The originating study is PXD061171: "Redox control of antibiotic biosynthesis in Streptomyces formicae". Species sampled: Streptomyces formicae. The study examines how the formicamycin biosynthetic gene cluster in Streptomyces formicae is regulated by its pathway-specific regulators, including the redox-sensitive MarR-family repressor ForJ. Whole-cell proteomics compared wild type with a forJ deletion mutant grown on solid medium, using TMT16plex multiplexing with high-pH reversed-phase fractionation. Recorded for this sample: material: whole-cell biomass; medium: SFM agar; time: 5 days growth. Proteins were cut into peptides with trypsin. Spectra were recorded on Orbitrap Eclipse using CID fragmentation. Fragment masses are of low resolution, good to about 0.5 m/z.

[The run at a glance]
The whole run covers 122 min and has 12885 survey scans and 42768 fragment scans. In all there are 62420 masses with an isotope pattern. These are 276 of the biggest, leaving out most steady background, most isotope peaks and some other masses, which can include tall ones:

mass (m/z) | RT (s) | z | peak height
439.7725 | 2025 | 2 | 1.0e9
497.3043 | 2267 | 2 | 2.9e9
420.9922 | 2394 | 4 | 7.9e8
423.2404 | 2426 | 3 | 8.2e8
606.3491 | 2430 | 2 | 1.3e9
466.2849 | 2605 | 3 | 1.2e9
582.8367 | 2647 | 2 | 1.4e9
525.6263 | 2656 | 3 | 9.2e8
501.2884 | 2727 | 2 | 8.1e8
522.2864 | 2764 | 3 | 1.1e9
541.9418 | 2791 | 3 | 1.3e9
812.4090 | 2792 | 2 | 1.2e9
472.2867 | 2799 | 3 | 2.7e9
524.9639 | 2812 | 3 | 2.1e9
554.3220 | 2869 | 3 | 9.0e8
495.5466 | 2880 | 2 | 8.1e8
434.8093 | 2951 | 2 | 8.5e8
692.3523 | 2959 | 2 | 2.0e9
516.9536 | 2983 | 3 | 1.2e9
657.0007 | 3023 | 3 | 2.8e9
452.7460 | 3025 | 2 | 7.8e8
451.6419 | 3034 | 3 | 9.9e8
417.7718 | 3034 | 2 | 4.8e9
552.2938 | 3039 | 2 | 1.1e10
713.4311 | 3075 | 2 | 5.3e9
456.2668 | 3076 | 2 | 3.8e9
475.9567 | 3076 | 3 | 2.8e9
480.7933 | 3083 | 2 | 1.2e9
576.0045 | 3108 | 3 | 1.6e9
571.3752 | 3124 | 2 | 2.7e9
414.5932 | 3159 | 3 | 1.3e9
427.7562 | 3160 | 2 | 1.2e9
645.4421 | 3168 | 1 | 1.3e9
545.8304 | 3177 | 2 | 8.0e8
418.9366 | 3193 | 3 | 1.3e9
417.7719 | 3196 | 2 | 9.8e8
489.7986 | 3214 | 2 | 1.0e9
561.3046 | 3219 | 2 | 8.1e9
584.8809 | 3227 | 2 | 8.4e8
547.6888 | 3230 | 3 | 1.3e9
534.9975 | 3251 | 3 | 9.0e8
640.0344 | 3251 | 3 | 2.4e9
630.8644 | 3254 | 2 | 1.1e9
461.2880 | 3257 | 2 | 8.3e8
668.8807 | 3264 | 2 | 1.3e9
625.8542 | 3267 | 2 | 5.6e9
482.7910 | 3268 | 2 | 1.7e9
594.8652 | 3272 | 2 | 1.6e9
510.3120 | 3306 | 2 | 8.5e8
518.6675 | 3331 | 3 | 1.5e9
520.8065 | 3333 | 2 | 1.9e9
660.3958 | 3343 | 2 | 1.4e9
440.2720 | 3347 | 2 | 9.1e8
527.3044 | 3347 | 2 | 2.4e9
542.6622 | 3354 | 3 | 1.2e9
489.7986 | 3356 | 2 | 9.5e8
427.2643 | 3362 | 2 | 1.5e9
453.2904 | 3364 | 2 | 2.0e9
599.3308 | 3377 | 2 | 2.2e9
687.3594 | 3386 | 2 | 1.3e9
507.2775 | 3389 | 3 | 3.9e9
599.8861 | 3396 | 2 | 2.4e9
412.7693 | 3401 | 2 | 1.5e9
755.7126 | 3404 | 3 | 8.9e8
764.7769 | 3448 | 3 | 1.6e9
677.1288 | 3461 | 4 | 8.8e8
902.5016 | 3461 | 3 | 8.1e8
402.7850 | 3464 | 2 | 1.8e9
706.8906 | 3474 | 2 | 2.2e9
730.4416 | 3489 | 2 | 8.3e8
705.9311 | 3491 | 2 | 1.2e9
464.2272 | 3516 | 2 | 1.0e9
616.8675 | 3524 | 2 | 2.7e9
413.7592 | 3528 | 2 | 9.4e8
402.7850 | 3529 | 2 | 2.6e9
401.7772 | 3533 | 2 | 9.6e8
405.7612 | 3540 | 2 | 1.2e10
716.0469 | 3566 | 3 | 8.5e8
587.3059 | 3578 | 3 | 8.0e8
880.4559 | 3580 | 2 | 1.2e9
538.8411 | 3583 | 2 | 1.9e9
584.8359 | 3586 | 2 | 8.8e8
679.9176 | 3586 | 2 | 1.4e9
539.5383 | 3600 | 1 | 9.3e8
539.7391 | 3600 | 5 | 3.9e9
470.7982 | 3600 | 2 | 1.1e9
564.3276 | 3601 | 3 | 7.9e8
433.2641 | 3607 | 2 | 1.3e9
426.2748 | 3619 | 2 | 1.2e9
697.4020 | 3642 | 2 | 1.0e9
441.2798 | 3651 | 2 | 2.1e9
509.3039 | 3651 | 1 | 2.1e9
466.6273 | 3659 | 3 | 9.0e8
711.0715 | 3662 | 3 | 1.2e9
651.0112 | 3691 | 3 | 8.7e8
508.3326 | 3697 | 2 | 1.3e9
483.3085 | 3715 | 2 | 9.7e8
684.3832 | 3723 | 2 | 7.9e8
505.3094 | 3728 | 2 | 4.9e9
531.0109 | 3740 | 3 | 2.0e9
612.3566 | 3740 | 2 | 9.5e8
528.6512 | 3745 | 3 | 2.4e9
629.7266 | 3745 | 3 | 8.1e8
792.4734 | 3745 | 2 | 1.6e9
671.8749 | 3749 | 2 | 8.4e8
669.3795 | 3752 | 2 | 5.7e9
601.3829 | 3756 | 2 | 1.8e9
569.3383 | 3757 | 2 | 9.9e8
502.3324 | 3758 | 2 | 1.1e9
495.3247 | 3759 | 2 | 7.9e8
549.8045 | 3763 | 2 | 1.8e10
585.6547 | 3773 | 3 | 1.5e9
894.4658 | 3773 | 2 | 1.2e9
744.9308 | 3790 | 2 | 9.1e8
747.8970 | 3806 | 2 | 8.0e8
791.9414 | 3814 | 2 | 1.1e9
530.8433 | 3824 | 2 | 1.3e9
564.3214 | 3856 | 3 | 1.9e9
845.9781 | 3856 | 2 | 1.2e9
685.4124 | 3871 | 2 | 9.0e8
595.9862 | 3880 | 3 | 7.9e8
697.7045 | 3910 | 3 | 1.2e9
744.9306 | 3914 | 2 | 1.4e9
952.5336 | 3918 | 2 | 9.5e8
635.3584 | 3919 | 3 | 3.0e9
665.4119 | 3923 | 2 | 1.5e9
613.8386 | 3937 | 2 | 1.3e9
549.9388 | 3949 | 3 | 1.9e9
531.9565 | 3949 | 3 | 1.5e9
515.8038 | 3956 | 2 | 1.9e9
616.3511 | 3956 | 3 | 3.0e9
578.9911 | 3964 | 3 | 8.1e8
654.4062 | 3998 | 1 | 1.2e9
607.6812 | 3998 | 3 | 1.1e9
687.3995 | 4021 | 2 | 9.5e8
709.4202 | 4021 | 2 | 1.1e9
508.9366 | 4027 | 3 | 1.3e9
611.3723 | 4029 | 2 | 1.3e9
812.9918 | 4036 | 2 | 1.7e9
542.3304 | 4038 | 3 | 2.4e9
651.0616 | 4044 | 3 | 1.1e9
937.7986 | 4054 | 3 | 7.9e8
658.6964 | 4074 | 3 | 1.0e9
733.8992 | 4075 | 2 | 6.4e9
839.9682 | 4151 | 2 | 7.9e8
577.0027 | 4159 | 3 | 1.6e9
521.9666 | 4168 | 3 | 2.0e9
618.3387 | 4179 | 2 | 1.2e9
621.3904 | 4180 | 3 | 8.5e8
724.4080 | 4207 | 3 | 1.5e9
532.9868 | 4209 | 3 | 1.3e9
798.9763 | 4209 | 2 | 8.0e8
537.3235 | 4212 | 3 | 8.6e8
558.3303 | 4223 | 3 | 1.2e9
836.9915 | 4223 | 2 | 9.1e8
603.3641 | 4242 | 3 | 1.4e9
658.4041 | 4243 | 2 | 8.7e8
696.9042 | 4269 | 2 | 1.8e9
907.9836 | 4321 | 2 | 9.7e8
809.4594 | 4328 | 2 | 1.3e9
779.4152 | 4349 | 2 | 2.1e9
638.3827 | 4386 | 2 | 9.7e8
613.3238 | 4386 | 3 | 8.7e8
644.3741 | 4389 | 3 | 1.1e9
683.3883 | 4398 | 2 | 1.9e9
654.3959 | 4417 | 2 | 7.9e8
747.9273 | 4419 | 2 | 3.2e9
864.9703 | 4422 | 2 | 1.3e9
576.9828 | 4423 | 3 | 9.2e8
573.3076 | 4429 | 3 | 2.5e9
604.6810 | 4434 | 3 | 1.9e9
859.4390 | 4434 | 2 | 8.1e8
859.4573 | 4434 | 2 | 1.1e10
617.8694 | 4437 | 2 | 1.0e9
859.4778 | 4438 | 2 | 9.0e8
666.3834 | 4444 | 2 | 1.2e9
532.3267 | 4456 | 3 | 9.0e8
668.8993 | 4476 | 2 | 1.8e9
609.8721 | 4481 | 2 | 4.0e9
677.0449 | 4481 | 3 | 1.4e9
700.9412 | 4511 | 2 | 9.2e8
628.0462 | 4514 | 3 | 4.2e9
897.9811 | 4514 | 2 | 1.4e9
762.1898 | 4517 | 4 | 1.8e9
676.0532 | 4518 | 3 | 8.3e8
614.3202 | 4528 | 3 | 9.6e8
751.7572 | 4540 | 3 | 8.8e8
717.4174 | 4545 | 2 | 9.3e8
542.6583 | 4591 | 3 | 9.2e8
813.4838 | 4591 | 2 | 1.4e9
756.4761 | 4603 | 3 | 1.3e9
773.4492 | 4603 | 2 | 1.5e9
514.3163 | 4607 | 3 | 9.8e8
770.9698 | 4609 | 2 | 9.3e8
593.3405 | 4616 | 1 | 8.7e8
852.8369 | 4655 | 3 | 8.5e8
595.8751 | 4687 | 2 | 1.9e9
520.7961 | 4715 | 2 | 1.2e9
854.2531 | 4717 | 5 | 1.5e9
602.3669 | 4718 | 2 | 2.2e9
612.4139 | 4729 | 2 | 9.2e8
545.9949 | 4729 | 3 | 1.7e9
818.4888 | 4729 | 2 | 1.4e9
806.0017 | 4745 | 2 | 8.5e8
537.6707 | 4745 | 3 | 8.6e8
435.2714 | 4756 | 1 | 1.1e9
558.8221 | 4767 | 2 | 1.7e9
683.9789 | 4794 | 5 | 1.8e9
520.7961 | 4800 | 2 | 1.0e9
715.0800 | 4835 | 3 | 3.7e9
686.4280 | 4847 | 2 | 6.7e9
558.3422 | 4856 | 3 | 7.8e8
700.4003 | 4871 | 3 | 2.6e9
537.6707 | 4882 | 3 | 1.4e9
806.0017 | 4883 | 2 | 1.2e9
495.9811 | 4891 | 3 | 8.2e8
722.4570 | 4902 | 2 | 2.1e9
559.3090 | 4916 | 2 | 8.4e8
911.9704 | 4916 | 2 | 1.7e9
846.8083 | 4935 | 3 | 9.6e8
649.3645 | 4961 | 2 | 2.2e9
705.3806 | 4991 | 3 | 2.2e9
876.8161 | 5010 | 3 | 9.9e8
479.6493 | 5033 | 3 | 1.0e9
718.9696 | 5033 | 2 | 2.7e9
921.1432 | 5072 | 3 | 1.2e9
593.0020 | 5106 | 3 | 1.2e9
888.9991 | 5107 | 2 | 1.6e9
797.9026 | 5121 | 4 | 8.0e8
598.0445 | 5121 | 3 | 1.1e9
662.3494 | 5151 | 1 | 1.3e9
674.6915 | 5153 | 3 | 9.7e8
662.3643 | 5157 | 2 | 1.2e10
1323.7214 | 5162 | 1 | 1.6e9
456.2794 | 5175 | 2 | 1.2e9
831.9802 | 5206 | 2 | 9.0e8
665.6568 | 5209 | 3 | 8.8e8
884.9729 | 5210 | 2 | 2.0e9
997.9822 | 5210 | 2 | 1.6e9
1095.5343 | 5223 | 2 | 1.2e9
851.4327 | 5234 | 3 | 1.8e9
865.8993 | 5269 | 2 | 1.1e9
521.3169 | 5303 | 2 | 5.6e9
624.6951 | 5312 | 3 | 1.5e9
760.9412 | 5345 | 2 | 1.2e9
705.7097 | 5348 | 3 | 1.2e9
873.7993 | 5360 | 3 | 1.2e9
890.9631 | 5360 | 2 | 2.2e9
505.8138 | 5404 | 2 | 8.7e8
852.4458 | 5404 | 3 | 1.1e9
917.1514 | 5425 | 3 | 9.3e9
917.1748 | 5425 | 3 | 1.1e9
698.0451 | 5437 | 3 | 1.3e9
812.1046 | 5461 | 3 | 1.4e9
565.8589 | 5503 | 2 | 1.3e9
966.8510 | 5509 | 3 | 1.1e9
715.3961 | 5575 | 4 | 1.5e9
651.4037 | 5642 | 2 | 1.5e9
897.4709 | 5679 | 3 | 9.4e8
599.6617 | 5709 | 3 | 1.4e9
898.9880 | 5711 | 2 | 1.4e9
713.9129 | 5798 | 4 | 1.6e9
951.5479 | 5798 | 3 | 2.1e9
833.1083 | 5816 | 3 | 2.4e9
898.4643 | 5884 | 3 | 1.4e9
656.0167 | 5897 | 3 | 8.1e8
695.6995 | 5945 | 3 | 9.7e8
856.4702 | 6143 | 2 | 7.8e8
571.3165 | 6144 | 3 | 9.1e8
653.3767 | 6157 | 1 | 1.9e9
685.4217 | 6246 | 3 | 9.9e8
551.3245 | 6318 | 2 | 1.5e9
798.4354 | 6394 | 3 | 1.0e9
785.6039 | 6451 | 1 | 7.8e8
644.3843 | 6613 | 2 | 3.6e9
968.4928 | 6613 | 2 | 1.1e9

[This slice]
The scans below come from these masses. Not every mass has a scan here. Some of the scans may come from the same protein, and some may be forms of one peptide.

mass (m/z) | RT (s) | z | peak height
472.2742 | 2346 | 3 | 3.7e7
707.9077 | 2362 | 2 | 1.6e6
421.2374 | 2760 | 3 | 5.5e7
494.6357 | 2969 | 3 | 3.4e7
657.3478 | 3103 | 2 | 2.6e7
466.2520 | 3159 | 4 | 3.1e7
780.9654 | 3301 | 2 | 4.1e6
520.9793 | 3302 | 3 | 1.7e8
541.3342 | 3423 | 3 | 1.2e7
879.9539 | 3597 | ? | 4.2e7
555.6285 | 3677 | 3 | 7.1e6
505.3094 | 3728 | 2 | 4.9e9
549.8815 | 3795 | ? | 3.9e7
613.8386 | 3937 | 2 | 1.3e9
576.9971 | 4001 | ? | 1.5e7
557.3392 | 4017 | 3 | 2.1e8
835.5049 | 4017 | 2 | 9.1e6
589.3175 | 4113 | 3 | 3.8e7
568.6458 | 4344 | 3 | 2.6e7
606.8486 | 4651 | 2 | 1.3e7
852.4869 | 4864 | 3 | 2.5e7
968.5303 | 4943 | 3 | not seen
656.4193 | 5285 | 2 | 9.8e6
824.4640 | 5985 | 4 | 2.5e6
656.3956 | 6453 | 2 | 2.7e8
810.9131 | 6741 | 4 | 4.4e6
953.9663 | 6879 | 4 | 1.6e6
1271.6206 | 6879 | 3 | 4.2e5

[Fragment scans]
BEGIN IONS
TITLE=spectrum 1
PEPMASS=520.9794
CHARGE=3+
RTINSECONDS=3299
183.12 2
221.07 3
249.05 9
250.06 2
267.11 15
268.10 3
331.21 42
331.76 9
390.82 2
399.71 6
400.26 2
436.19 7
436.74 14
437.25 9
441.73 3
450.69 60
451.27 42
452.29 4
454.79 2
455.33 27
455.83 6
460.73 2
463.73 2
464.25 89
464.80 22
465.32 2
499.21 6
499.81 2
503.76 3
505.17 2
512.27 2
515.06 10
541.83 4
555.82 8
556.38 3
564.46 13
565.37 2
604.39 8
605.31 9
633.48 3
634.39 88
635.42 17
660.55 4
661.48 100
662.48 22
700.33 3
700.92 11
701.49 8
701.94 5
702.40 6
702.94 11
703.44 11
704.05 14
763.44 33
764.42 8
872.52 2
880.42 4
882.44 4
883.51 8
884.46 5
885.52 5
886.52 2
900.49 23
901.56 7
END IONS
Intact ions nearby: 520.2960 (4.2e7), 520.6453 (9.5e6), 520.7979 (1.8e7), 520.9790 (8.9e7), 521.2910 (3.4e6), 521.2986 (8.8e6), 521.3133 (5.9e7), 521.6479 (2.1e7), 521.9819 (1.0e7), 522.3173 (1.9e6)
Interpretation: (+304.21)-TLDEHPLK(+304.21) (probable); else (+304.21)-TLDEHPIK(+304.21) (outside chance)
These differ only by I and L, which have the same mass.
Ion assignments, taking the likeliest candidate: {"y4³⁺": 267.11, "y3²⁺": 331.21, "y4²⁺": 399.71, "b5²⁺": 450.69, "y1": 451.27, "y1 M+1": 452.29, "y5-H2O²⁺": 455.33, "y5²⁺": 464.25, "b6²⁺": 499.21, "precursor-H2O³⁺": 515.06, "b7²⁺": 555.82, "y2": 564.46, "y2 M+1": 565.37, "b3": 634.39, "b3 M+1": 635.42, "y3": 661.48, "y3 M+1": 662.48, "b4": 763.44, "b4 M+1": 764.42, "b5-H2O": 882.44, "b5": 900.49, "b5 M+1": 901.56}

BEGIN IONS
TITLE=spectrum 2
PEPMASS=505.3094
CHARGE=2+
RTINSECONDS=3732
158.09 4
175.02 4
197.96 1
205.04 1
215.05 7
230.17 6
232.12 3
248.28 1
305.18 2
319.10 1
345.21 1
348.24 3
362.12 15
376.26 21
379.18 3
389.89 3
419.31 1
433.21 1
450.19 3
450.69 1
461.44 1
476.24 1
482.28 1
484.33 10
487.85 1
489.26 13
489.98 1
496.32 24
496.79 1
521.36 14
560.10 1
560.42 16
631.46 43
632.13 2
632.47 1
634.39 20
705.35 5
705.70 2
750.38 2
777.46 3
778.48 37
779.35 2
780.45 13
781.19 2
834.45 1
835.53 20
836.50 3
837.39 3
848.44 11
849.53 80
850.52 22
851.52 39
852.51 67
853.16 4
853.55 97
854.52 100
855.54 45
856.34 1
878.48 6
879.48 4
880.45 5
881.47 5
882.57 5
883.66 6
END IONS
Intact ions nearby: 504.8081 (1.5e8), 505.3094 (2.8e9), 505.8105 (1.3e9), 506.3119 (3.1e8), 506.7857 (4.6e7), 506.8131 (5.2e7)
Interpretation: (+304.21)-AIAAFGR (secure)
Ion assignments: {"y1-NH3": 158.09, "y1": 175.02, "y2-NH3": 215.05, "y2": 232.12, "a1": 348.24, "y3-NH3": 362.12, "b1": 376.26, "y3": 379.18, "y4": 450.19, "b2": 489.26, "precursor-H2O²⁺": 496.32, "y5": 521.36, "b3": 560.42, "b4": 631.46, "y6": 634.39, "b5": 778.48, "b5 M+1": 779.35, "b6": 835.53, "b6 M+1": 836.50}

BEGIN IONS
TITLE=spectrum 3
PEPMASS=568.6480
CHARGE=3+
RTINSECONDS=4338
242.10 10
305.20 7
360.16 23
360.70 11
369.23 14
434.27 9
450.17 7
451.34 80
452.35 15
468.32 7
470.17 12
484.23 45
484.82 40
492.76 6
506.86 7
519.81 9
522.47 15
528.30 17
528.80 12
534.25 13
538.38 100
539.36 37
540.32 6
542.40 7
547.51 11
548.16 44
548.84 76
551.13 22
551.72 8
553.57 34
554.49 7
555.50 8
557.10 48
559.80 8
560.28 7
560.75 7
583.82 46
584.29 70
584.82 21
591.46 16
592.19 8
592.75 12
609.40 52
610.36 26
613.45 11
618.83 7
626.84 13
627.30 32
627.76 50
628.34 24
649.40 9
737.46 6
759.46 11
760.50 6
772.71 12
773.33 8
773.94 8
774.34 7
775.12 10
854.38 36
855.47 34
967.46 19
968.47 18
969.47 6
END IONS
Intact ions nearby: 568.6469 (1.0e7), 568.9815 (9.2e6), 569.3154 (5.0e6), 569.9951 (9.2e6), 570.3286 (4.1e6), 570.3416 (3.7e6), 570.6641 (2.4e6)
Interpretation: no peptide assigned

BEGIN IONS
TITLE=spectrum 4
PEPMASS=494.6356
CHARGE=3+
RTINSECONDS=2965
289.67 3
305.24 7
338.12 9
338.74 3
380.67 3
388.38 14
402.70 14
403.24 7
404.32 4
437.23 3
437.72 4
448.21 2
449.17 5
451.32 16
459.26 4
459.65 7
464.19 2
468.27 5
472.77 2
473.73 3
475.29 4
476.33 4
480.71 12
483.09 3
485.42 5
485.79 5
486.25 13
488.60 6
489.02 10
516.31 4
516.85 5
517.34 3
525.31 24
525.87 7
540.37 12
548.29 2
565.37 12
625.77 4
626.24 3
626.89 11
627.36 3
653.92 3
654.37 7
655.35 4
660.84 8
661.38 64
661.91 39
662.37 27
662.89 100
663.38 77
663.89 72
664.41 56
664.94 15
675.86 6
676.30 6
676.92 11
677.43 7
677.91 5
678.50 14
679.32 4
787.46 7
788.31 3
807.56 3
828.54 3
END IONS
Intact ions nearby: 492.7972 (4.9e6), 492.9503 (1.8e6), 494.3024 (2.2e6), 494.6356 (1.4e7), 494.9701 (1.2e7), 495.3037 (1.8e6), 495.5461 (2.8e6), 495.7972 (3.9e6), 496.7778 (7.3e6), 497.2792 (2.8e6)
Interpretation: (+304.21)-VRDELNK(+304.21) (probable)
Ion assignments: {"b3²⁺": 338.12, "b4²⁺": 402.70, "y1": 451.32, "precursor-H2O³⁺": 489.02, "y2": 565.37, "y3-NH3": 661.38, "y3": 678.50, "y3 M+1": 679.32, "y4": 807.56}

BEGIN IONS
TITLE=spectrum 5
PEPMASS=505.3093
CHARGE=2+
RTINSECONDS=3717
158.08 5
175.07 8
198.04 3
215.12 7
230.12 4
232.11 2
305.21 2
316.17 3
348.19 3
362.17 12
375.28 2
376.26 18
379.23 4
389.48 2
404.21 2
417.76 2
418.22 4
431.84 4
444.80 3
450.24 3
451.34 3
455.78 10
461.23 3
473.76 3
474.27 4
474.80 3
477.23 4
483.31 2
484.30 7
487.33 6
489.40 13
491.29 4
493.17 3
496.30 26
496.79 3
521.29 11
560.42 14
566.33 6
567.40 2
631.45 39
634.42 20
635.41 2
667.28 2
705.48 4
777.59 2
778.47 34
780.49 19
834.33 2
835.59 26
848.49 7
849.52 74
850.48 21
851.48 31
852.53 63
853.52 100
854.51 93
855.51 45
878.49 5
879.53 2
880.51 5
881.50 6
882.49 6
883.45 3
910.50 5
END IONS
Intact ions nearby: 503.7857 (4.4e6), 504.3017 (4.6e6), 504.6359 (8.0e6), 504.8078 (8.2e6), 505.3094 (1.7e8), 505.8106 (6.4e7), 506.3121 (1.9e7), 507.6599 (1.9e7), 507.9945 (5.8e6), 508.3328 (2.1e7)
The same precursor as scan 2 and at about the same time. Recurring here: that scan's b5, b6, y1, y2, y3, y4, y5 and y6.
Interpretation: (+304.21)-AIAAFGR (secure)
Ion assignments: {"y1-NH3": 158.08, "y1": 175.07, "y2-NH3": 215.12, "y2": 232.11, "a1": 348.19, "y3-NH3": 362.17, "b1": 376.26, "y3": 379.23, "y4": 450.24, "b2": 489.40, "precursor-H2O²⁺": 496.30, "y5": 521.29, "b3": 560.42, "b4": 631.45, "y6": 634.42, "y6 M+1": 635.41, "b5": 778.47, "b6": 835.59}

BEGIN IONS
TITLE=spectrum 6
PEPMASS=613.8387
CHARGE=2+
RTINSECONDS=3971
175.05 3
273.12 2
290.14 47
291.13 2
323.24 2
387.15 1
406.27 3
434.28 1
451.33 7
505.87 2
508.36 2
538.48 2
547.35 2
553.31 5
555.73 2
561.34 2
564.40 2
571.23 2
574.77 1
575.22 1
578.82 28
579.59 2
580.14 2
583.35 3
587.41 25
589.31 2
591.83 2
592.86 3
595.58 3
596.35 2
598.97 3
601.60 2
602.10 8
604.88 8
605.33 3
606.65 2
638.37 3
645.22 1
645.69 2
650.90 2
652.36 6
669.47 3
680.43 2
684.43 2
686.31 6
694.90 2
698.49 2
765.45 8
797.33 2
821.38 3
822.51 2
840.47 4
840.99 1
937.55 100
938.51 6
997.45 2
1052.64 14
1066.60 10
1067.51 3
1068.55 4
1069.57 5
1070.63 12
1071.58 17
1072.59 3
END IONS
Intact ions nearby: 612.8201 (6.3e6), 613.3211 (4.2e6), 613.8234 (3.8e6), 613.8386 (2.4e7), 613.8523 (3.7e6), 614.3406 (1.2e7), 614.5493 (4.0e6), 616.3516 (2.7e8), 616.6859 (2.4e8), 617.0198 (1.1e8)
Interpretation: (+304.21)-TFVLGDDR (secure)
Ion assignments: {"y1": 175.05, "y2-NH3": 273.12, "y2": 290.14, "b1": 406.27, "b2": 553.31, "precursor-H2O²⁺": 604.88, "b3": 652.36, "b4": 765.45, "y7": 821.38, "b5": 822.51, "b6": 937.55, "b6 M+1": 938.51, "b7": 1052.64}

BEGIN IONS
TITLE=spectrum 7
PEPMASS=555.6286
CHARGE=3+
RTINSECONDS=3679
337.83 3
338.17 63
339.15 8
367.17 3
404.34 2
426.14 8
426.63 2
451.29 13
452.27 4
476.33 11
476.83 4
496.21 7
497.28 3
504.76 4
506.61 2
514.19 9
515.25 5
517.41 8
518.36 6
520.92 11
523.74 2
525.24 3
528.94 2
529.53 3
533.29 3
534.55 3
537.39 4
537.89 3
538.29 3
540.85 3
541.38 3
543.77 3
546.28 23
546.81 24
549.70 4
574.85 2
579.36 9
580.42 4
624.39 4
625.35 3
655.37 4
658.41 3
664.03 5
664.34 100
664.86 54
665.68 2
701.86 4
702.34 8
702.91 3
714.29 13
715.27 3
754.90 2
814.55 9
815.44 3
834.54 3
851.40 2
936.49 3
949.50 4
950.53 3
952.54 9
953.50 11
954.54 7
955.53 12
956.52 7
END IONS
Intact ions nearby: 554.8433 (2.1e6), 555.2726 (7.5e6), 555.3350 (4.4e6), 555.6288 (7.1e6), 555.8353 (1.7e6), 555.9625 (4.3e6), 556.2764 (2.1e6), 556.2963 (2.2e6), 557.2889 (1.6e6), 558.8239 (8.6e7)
Interpretation: (+304.21)-VIPAEHGGFDYR (secure)
Ion assignments: {"y2": 338.17, "b1": 404.34, "y7²⁺": 426.14, "b6²⁺": 476.33, "b2": 517.41, "b10²⁺": 664.34, "y6": 714.29, "y6 M+1": 715.27, "b5": 814.55, "b5 M+1": 815.44, "y7": 851.40}

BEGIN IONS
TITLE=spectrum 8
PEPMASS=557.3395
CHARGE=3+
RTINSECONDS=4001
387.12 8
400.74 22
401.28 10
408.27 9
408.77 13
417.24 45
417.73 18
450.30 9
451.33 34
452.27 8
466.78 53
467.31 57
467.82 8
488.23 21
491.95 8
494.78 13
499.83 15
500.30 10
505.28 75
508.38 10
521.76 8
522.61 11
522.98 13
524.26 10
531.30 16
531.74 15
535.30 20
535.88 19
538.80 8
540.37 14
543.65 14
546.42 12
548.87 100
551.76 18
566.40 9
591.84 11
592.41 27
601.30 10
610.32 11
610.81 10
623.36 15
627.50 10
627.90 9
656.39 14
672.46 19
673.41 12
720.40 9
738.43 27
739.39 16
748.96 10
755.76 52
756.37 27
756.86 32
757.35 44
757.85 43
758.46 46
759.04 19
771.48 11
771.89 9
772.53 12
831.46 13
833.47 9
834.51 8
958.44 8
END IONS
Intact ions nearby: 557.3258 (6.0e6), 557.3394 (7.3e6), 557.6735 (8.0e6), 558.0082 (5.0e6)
Interpretation: (+304.21)-RIPEVVAIAGGQR (secure)
Ion assignments: {"y4": 417.24, "b5²⁺": 450.30, "y5": 488.23, "b6²⁺": 499.83, "b7²⁺": 535.30, "a2": 546.42, "y11²⁺": 548.87, "b8²⁺": 591.84, "y6": 601.30, "b9²⁺": 627.50, "y7": 672.46, "y8": 771.48}

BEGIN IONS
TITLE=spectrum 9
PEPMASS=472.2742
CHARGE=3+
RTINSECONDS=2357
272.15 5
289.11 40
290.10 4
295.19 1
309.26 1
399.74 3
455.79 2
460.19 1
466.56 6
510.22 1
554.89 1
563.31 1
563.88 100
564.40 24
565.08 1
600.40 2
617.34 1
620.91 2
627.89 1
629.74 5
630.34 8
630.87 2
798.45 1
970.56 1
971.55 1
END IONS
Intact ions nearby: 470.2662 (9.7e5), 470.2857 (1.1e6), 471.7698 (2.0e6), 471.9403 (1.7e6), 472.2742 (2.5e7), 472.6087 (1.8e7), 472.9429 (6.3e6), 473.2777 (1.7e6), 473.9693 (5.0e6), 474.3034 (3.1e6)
Interpretation: (+304.21)-RGVPPVTDNR (probable)
Ion assignments: {"y2-NH3": 272.15, "y2": 289.11, "y7²⁺": 399.74, "b6²⁺": 455.79, "precursor-H2O³⁺": 466.56, "b8²⁺": 563.88}

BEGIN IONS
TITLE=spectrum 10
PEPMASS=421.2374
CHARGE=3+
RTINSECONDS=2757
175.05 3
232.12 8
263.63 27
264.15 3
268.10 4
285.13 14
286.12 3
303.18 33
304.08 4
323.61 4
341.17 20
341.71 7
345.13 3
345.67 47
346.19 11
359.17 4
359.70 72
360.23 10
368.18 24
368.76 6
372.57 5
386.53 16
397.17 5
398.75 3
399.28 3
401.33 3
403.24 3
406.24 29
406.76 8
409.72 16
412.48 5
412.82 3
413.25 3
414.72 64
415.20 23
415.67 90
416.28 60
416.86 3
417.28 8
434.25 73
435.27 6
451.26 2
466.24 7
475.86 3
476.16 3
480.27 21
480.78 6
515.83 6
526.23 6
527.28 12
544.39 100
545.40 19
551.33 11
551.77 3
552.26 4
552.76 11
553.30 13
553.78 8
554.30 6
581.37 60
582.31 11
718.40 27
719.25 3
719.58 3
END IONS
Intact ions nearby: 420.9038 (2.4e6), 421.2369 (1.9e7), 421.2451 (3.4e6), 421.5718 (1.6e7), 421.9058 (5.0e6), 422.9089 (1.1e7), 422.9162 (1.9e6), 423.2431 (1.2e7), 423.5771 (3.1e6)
Interpretation: (+304.21)-EFHQIAGR (secure)
Ion assignments: {"y1": 175.05, "y2": 232.12, "y3-H2O": 285.13, "y3": 303.18, "y6²⁺": 341.17, "b3²⁺": 359.70, "a1": 406.24, "y7²⁺": 414.72, "y4": 416.28, "b1": 434.25, "b1 M+1": 435.27, "b5²⁺": 480.27, "b6²⁺": 515.83, "y5-NH3": 527.28, "y5 or b7²⁺": 544.39, "a2": 553.30, "b2": 581.37, "b2 M+1": 582.31, "b3": 718.40, "b3 M+1": 719.25}

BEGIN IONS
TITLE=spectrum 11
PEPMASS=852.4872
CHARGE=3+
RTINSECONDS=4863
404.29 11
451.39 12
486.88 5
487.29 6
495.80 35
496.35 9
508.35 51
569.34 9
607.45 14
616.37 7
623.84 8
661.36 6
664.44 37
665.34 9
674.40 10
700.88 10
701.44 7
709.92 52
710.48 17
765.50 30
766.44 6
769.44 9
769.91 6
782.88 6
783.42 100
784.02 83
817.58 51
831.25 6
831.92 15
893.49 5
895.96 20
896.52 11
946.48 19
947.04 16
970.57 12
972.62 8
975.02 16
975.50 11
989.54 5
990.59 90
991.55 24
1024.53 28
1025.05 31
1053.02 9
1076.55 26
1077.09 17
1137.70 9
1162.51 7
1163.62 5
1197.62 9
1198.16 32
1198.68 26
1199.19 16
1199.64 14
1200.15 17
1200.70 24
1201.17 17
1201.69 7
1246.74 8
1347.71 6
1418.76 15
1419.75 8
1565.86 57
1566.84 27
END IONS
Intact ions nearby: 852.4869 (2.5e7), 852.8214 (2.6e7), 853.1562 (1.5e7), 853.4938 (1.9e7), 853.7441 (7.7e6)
Interpretation: (+304.21)-VPDRVEFVTAFPQTGVGK(+304.21) (secure)
Ion assignments: {"b1": 404.29, "y1": 451.39, "y7²⁺": 495.80, "y2": 508.35, "y8²⁺": 569.34, "y3": 607.45, "b3": 616.37, "b8²⁺": 623.84, "y4": 664.44, "y4 M+1": 665.34, "b9²⁺": 674.40, "b10-H2O²⁺": 700.88, "b10²⁺": 709.92, "y5": 765.50, "y5 M+1": 766.44, "y12-H2O²⁺": 769.44, "b11²⁺": 783.42, "b12²⁺": 831.92, "y6": 893.49, "b13²⁺": 895.96, "b14²⁺": 946.48, "y15²⁺": 970.57, "y7-H2O or a6": 972.62, "b15²⁺": 975.02, "y7": 990.59, "y7 M+1": 991.55, "b16²⁺": 1025.05, "b17²⁺": 1053.02, "y17²⁺": 1076.55, "y8": 1137.70, "b8": 1246.74, "b9": 1347.71, "b10": 1418.76, "b10 M+1": 1419.75, "b11": 1565.86, "b11 M+1": 1566.84}

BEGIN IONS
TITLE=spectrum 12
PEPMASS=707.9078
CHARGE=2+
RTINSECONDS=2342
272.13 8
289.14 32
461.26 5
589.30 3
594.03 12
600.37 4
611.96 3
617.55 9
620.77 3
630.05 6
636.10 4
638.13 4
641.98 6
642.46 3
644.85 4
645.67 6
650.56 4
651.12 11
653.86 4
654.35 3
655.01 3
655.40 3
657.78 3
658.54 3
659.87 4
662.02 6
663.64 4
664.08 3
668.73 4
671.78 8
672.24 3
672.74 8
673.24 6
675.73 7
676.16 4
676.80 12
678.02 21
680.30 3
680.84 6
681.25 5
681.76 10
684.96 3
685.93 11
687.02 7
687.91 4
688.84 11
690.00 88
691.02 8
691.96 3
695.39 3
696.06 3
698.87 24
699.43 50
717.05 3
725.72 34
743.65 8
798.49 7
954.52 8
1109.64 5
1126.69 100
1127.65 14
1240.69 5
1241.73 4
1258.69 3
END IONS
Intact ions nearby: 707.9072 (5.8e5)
Interpretation: (+304.21)-RGVPPVTDNR (probable)
Ion assignments: {"y2-NH3": 272.13, "y2": 289.14, "b1": 461.26, "b3-NH3": 600.37, "b3": 617.55, "precursor-H2O²⁺": 698.87, "y7": 798.49, "y9": 954.52, "b8-NH3": 1109.64, "b8": 1126.69, "b8 M+1": 1127.65, "b9": 1240.69, "b9 M+1": 1241.73}

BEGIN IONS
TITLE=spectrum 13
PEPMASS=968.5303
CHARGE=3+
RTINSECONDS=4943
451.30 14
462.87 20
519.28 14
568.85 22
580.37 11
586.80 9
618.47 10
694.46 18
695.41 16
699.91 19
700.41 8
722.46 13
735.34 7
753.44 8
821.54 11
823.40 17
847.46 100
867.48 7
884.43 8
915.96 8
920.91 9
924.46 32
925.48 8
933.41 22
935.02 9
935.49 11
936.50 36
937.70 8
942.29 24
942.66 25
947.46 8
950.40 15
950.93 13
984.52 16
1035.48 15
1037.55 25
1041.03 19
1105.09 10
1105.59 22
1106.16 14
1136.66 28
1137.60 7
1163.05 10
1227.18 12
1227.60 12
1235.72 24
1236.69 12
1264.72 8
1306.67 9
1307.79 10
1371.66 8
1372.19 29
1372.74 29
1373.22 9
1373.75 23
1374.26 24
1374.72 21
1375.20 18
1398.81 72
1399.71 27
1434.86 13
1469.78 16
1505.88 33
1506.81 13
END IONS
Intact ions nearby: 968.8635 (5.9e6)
Interpretation: (+304.21)-AGFDTAGLVVAQAPEHVIENEK(+304.21) (secure)
Ion assignments: {"y1": 451.30, "y2 or b3": 580.37, "y3": 694.46, "y9²⁺": 699.91, "y10²⁺": 735.34, "b13²⁺": 753.44, "y4": 823.40, "b6": 867.48, "y13²⁺": 884.43, "b7": 924.46, "b7 M+1": 925.48, "b16²⁺": 935.49, "y5": 936.50, "b17²⁺": 984.52, "y6": 1035.48, "b8": 1037.55, "b18²⁺": 1041.03, "y18²⁺": 1105.09, "b9": 1136.66, "b9 M+1": 1137.60, "y19²⁺ or b20²⁺": 1163.05, "b21²⁺ or y20-H2O²⁺": 1227.18, "b10": 1235.72, "b10 M+1": 1236.69, "y21²⁺": 1264.72, "b11": 1306.67, "y9": 1398.81, "y9 M+1": 1399.71, "b12": 1434.86, "y10": 1469.78, "b13": 1505.88, "b13 M+1": 1506.81}

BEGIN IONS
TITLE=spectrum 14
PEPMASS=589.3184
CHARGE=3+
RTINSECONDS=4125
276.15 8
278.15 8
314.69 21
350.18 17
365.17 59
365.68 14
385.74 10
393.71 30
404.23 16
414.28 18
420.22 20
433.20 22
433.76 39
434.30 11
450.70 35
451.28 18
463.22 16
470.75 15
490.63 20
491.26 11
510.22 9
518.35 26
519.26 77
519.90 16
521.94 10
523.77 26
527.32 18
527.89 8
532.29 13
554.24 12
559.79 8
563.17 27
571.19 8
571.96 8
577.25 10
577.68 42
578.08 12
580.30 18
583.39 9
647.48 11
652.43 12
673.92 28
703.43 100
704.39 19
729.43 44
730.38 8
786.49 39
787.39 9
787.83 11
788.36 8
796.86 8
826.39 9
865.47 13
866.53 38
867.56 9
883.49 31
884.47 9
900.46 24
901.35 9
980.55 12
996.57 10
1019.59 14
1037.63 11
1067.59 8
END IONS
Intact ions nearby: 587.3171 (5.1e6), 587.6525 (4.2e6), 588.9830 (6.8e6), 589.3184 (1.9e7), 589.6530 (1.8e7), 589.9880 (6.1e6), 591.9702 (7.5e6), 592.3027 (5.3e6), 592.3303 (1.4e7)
Interpretation: (+304.21)-VADLYNGPIDQTR (secure)
Ion assignments: {"y2": 276.15, "y6²⁺": 365.17, "y7²⁺": 393.71, "y3": 404.23, "b5²⁺": 433.76, "y8²⁺": 450.70, "b6²⁺": 491.26, "y4": 519.26, "y9²⁺": 532.29, "precursor-H2O³⁺": 583.39, "b4": 703.43, "b4 M+1": 704.39, "y6": 729.43, "y6 M+1": 730.38, "y7": 786.49, "y7 M+1": 787.39, "b12²⁺": 796.86, "b5": 866.53, "b5 M+1": 867.56, "y8": 900.46, "y8 M+1": 901.35, "b6": 980.55, "b7-H2O": 1019.59, "b7": 1037.63}

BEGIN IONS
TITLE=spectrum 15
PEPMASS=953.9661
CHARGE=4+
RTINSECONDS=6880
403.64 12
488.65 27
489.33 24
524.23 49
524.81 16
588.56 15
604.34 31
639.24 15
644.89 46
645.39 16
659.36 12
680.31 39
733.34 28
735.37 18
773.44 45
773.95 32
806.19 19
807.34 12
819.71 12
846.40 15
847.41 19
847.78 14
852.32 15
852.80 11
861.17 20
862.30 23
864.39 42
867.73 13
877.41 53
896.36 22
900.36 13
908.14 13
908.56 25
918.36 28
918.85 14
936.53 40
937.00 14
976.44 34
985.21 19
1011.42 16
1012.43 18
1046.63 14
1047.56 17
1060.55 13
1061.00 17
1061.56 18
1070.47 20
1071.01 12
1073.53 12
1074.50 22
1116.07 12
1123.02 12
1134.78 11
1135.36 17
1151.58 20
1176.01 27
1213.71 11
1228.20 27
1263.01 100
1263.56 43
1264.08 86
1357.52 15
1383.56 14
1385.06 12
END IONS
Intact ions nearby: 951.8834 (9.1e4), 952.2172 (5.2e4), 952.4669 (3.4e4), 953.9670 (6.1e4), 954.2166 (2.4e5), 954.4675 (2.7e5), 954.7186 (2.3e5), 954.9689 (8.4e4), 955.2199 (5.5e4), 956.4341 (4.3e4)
Interpretation: (+304.21)-EADDAAVAQLADAFTEVSFEAGQVIVQEGDAADR (probable)
Ion assignments: {"y6": 604.34, "b10²⁺": 644.89, "y7": 733.34, "b4": 735.37, "b13²⁺": 773.44, "b6": 877.41, "y17²⁺": 896.36, "b7": 976.44, "b8": 1047.56, "y20²⁺": 1061.00, "y10": 1073.53, "y21²⁺": 1134.78, "y24²⁺": 1263.01, "y26²⁺": 1383.56}

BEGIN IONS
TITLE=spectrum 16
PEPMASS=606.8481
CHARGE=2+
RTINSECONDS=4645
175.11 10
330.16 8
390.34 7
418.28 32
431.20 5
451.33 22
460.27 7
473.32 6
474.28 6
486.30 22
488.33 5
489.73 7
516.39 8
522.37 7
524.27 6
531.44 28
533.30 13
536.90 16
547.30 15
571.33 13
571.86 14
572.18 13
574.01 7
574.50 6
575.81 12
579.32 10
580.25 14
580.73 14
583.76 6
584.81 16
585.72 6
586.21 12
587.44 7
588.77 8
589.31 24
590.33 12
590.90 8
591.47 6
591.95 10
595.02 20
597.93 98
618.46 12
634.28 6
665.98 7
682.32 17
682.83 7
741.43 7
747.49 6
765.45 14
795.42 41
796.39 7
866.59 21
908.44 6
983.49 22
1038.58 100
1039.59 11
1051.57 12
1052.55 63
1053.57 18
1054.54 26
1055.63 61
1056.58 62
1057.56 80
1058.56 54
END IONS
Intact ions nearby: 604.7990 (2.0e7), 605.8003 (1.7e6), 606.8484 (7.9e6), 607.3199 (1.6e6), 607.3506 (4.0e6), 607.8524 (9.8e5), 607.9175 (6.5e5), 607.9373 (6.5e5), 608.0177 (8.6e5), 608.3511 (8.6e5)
Interpretation: (+304.21)-LLSFTGDR (secure)
Ion assignments: {"y1": 175.11, "y3-NH3": 330.16, "a1": 390.34, "b1": 418.28, "y4-NH3": 431.20, "b2": 531.44, "precursor-H2O²⁺": 597.93, "b3": 618.46, "y6": 682.32, "b4-H2O": 747.49, "b4": 765.45, "y7": 795.42, "y7 M+1": 796.39, "b5": 866.59, "b7": 1038.58, "b7 M+1": 1039.59}

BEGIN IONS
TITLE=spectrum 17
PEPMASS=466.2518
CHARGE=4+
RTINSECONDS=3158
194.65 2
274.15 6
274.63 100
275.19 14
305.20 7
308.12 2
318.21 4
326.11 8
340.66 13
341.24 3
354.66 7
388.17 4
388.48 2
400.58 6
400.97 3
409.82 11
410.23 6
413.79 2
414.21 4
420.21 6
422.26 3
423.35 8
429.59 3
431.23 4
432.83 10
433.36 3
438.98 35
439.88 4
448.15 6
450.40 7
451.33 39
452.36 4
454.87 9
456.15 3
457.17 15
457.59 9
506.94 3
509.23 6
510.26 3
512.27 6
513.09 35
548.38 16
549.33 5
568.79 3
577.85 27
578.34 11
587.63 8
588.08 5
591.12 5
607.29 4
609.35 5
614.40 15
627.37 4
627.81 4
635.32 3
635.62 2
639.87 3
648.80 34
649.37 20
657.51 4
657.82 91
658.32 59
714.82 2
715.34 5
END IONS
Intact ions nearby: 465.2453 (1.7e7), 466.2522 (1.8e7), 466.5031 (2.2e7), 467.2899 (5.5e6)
Interpretation: TSHPWVGDHPLSPK(+304.21) (secure)
Ion assignments: {"y2²⁺": 274.63, "b3": 326.11, "b4 or y5²⁺": 423.35, "b12³⁺": 438.98, "y1": 451.33, "y1 M+1": 452.36, "y11³⁺": 513.09, "y2": 548.38, "y8²⁺": 577.85, "b5": 609.35, "b11²⁺": 614.40, "y3": 635.32, "b12-H2O²⁺": 648.80, "b12²⁺": 657.82}

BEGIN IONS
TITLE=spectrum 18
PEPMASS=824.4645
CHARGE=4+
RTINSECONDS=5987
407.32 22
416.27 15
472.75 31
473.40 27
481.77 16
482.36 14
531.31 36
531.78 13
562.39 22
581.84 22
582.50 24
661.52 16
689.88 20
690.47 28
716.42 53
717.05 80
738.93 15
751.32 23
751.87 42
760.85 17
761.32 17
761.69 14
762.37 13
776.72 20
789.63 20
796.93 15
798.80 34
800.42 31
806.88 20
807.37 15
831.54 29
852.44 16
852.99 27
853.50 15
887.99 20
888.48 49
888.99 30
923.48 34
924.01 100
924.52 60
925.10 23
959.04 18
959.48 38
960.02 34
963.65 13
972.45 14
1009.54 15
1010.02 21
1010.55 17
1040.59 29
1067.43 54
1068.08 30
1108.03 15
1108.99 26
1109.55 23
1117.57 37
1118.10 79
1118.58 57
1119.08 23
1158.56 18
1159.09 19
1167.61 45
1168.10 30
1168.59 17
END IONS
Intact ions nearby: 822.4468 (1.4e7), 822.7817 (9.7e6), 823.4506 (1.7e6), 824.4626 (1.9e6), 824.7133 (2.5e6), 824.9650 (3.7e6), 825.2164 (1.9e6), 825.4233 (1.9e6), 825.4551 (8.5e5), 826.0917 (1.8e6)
Interpretation: (+304.21)-SGLVTSLVTDTAAADQLLVAGSPPRPALNR (probable)
Ion assignments: {"y4": 473.40, "b3": 562.39, "b4": 661.52, "b6-H2O": 831.54, "y16²⁺": 852.44, "y17²⁺": 888.48, "y18²⁺": 924.01, "y19²⁺": 959.48, "y20²⁺": 1010.02, "y21²⁺": 1067.43, "y22²⁺": 1118.10, "y23²⁺": 1167.61}

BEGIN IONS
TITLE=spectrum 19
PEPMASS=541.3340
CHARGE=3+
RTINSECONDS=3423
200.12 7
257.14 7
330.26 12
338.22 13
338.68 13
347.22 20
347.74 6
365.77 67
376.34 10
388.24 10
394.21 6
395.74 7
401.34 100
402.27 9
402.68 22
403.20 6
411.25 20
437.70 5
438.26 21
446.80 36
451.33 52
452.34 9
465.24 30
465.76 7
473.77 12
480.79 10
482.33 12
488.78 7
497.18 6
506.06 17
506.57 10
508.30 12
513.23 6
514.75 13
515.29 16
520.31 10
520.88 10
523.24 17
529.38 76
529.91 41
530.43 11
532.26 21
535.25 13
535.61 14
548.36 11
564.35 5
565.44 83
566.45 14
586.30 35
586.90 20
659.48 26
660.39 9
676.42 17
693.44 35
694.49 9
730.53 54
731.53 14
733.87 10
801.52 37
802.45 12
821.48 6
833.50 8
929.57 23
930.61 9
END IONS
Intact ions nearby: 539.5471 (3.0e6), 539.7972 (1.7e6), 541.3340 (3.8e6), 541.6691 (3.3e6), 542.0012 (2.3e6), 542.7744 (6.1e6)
Interpretation: (+304.21)-QILAAQQNK(+304.21) (secure)
Ion assignments: {"y3²⁺": 347.22, "b4²⁺": 365.77, "b5²⁺": 401.34, "y4²⁺": 411.25, "y5²⁺": 446.80, "y1": 451.33, "y1 M+1": 452.34, "b6²⁺": 465.24, "y6²⁺": 482.33, "b7-H2O²⁺": 520.31, "b7²⁺": 529.38, "precursor-H2O³⁺": 535.61, "y2-NH3": 548.36, "y2": 565.44, "y2 M+1": 566.45, "b8²⁺": 586.30, "b3": 659.48, "b3 M+1": 660.39, "y3-NH3": 676.42, "y3": 693.44, "y3 M+1": 694.49, "b4": 730.53, "b4 M+1": 731.53, "b5": 801.52, "b5 M+1": 802.45, "y4": 821.48, "b6": 929.57, "b6 M+1": 930.61}

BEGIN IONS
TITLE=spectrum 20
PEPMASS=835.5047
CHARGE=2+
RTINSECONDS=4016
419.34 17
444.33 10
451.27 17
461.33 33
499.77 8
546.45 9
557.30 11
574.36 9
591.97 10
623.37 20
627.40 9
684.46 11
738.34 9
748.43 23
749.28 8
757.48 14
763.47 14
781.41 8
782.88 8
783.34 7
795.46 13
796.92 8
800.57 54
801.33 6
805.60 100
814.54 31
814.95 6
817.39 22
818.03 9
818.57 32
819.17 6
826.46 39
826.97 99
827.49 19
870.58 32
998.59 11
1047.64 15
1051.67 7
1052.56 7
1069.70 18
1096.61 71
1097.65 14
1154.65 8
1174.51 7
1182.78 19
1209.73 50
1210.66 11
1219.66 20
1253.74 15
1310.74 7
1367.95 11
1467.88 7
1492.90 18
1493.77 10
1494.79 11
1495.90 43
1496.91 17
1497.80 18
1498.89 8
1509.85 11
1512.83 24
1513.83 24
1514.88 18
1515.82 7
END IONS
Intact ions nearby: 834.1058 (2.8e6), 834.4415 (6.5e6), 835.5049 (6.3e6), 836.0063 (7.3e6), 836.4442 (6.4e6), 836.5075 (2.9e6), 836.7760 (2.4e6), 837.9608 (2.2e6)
Interpretation: (+304.21)-RIPEVVAIAGGQR (secure)
Ion assignments: {"b1": 461.33, "a2": 546.45, "b2-NH3": 557.30, "b2": 574.36, "b8²⁺": 591.97, "b9²⁺": 627.40, "b11²⁺": 684.46, "b12²⁺": 748.43, "b4": 800.57, "precursor-H2O²⁺": 826.97, "y9": 870.58, "b6": 998.59, "b7-H2O": 1051.67, "b7": 1069.70, "y11": 1096.61, "y11 M+1": 1097.65, "b8": 1182.78, "y12": 1209.73, "y12 M+1": 1210.66, "b9": 1253.74, "b10": 1310.74, "b11": 1367.95, "a12": 1467.88, "b12": 1495.90, "b12 M+1": 1496.91}

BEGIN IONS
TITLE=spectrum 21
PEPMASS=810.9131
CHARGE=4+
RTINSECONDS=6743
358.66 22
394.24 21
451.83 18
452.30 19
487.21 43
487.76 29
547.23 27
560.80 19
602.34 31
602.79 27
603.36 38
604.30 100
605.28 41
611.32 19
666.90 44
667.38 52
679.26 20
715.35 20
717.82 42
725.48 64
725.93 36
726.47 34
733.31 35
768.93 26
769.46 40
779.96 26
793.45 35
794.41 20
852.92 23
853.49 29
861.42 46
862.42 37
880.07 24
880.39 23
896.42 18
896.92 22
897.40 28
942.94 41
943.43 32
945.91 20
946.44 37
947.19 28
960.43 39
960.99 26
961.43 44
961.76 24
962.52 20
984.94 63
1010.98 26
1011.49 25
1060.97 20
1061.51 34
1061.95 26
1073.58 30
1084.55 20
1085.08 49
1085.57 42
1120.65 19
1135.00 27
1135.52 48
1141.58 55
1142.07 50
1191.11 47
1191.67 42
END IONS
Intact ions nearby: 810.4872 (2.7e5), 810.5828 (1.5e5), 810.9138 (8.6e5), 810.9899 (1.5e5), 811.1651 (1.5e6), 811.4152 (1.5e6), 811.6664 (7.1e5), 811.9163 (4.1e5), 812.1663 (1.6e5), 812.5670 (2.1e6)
Relative to scan 15, the neutral mass is about 572.21 Da lighter. Shared peaks include that scan's y6, y7, y10 and y21²⁺.
Interpretation: (+304.21)-VAQLADAFTEVSFEAGQVIVQEGDAADR (secure)
Ion assignments: {"y5": 547.23, "b3": 603.36, "y6": 604.30, "y6 M+1": 605.28, "y14²⁺ or y7-H2O": 715.35, "y7": 733.31, "y16²⁺": 852.92, "y8": 861.42, "y17²⁺": 896.92, "b15²⁺": 942.94, "y18²⁺": 946.44, "y9": 960.43, "y19²⁺": 1010.98, "y20²⁺": 1061.51, "y10": 1073.58, "b18²⁺": 1084.55, "b8": 1120.65, "y21²⁺": 1135.00, "b19²⁺": 1141.58, "b20²⁺": 1191.11}

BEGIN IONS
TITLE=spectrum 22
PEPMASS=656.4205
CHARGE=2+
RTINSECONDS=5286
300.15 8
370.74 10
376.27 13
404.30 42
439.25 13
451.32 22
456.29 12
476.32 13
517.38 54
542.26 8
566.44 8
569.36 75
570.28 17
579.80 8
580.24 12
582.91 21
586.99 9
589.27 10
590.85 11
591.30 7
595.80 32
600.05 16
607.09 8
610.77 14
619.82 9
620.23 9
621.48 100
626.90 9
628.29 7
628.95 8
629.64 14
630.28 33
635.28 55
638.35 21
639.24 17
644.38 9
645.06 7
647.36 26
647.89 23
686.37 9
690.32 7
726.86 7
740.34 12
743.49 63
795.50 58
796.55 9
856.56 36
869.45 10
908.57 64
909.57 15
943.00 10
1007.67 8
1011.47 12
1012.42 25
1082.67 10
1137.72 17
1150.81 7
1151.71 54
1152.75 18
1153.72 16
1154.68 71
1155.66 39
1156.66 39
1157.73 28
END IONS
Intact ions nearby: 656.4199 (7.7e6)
Interpretation: (+304.21)-VLPELPALR (probable)
Ion assignments: {"a1": 376.27, "b1": 404.30, "y4-NH3": 439.25, "y4": 456.29, "b2": 517.38, "y5": 569.36, "y5 M+1": 570.28, "precursor-H2O²⁺": 647.36, "b4": 743.49, "y7": 795.50, "y7 M+1": 796.55, "b5": 856.56, "y8": 908.57, "y8 M+1": 909.57, "b8": 1137.72}

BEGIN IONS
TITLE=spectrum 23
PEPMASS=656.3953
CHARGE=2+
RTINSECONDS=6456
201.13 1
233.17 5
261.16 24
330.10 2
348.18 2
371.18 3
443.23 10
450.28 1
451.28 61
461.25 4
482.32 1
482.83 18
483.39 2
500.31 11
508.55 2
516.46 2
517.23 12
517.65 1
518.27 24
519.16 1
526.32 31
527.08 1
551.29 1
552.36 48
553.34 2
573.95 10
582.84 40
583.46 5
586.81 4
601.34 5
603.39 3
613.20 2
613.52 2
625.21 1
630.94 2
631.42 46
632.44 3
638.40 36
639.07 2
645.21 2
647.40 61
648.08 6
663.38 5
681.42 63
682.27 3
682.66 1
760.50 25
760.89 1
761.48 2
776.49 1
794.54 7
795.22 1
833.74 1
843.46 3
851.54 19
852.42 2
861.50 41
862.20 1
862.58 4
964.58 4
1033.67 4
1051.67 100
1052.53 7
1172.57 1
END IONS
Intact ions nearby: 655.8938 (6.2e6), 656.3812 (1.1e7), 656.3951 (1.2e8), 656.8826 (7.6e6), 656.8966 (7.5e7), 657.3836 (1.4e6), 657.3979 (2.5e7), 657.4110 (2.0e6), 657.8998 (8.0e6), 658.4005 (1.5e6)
Interpretation: unidentified

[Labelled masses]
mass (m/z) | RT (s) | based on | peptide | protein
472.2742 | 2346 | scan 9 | (+304.21)-RGVPPVTDNR | cAMP-binding proteins-catabolite gene activator and regulatory subunit of cAMP-dependent protein kinase (A0A291Q809)
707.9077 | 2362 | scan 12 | (+304.21)-RGVPPVTDNR | cAMP-binding proteins-catabolite gene activator and regulatory subunit of cAMP-dependent protein kinase (A0A291Q809)
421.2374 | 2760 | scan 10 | (+304.21)-EFHQIAGR | Putative ATP-dependent helicase (A0A291Q215)
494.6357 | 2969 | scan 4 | (+304.21)-VRDELNK(+304.21) | tRNA nucleotidyltransferase (A0A291QC85)
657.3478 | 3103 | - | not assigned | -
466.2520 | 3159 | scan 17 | TSHPWVGDHPLSPK(+304.21) | Putative ATP-dependent helicase (A0A291Q215)
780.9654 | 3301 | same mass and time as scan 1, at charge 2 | (+304.21)-TLDEHPLK(+304.21) | Adenosine deaminase (A0A291QHB6)
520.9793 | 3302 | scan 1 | (+304.21)-TLDEHPLK(+304.21) | Adenosine deaminase (A0A291QHB6)
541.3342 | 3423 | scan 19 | (+304.21)-QILAAQQNK(+304.21) | Putative ATP-dependent helicase (A0A291Q215)
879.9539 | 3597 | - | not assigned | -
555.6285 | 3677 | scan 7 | (+304.21)-VIPAEHGGFDYR | 2,3-dihydroxybenzoate-AMP ligase (A0A291QA61)
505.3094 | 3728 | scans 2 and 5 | (+304.21)-AIAAFGR | cAMP-binding proteins-catabolite gene activator and regulatory subunit of cAMP-dependent protein kinase (A0A291Q809)
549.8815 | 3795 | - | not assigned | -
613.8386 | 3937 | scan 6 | (+304.21)-TFVLGDDR | cAMP-binding proteins-catabolite gene activator and regulatory subunit of cAMP-dependent protein kinase (A0A291Q809)
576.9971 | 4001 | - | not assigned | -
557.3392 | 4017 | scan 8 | (+304.21)-RIPEVVAIAGGQR | Putative transcriptional regulator (A0A291Q423)
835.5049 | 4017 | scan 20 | (+304.21)-RIPEVVAIAGGQR | Putative transcriptional regulator (A0A291Q423)
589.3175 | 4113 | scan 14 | (+304.21)-VADLYNGPIDQTR | cAMP-binding proteins-catabolite gene activator and regulatory subunit of cAMP-dependent protein kinase (A0A291Q809)
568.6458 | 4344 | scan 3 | not assigned | -
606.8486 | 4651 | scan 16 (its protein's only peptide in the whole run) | (+304.21)-LLSFTGDR | NACHT domain-containing protein (A0A291QI41) (rests on one peptide)
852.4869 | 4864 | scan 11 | (+304.21)-VPDRVEFVTAFPQTGVGK(+304.21) | 2,3-dihydroxybenzoate-AMP ligase (A0A291QA61)
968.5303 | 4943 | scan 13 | (+304.21)-AGFDTAGLVVAQAPEHVIENEK(+304.21) | Putative ATP-dependent helicase (A0A291Q215)
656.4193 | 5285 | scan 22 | (+304.21)-VLPELPALR | tRNA nucleotidyltransferase (A0A291QC85)
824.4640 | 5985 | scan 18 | (+304.21)-SGLVTSLVTDTAAADQLLVAGSPPRPALNR | Putative transcriptional regulator (A0A291Q423)
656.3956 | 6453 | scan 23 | not assigned | -
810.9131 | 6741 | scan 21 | (+304.21)-VAQLADAFTEVSFEAGQVIVQEGDAADR | cAMP-binding proteins-catabolite gene activator and regulatory subunit of cAMP-dependent protein kinase (A0A291Q809)
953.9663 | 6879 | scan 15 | (+304.21)-EADDAAVAQLADAFTEVSFEAGQVIVQEGDAADR | cAMP-binding proteins-catabolite gene activator and regulatory subunit of cAMP-dependent protein kinase (A0A291Q809)
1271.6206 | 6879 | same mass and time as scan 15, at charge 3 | (+304.21)-EADDAAVAQLADAFTEVSFEAGQVIVQEGDAADR | cAMP-binding proteins-catabolite gene activator and regulatory subunit of cAMP-dependent protein kinase (A0A291Q809)

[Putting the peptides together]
- Scans 2, 5, 6, 9, 12, 14, 15 and 21: 6 peptides of cAMP-binding proteins-catabolite gene activator and regulatory subunit of cAMP-dependent protein kinase (KY5_2744, A0A291Q809). These scans cover residues 54-61, 86-119, 254-266, 334-340 and 345-354 of its 462 residues.
- Scans 4 and 22: 2 peptides of tRNA nucleotidyltransferase (KY5_4047c, A0A291QC85). These scans cover residues 221-227 and 250-258 of its 480 residues.
- Scans 7 and 11: 2 peptides of 2,3-dihydroxybenzoate-AMP ligase (KY5_3430, A0A291QA61). These scans cover residues 142-153 and 521-538 of its 553 residues.
- Scans 8, 18 and 20: 2 peptides of Putative transcriptional regulator (KY5_1245c, A0A291Q423). These scans cover residues 282-294 and 305-334 of its 340 residues.
- Scans 10, 13, 17 and 19: 4 peptides of Putative ATP-dependent helicase (KY5_0529, A0A291Q215). These scans cover residues 351-358, 362-383, 549-557 and 602-615 of its 837 residues.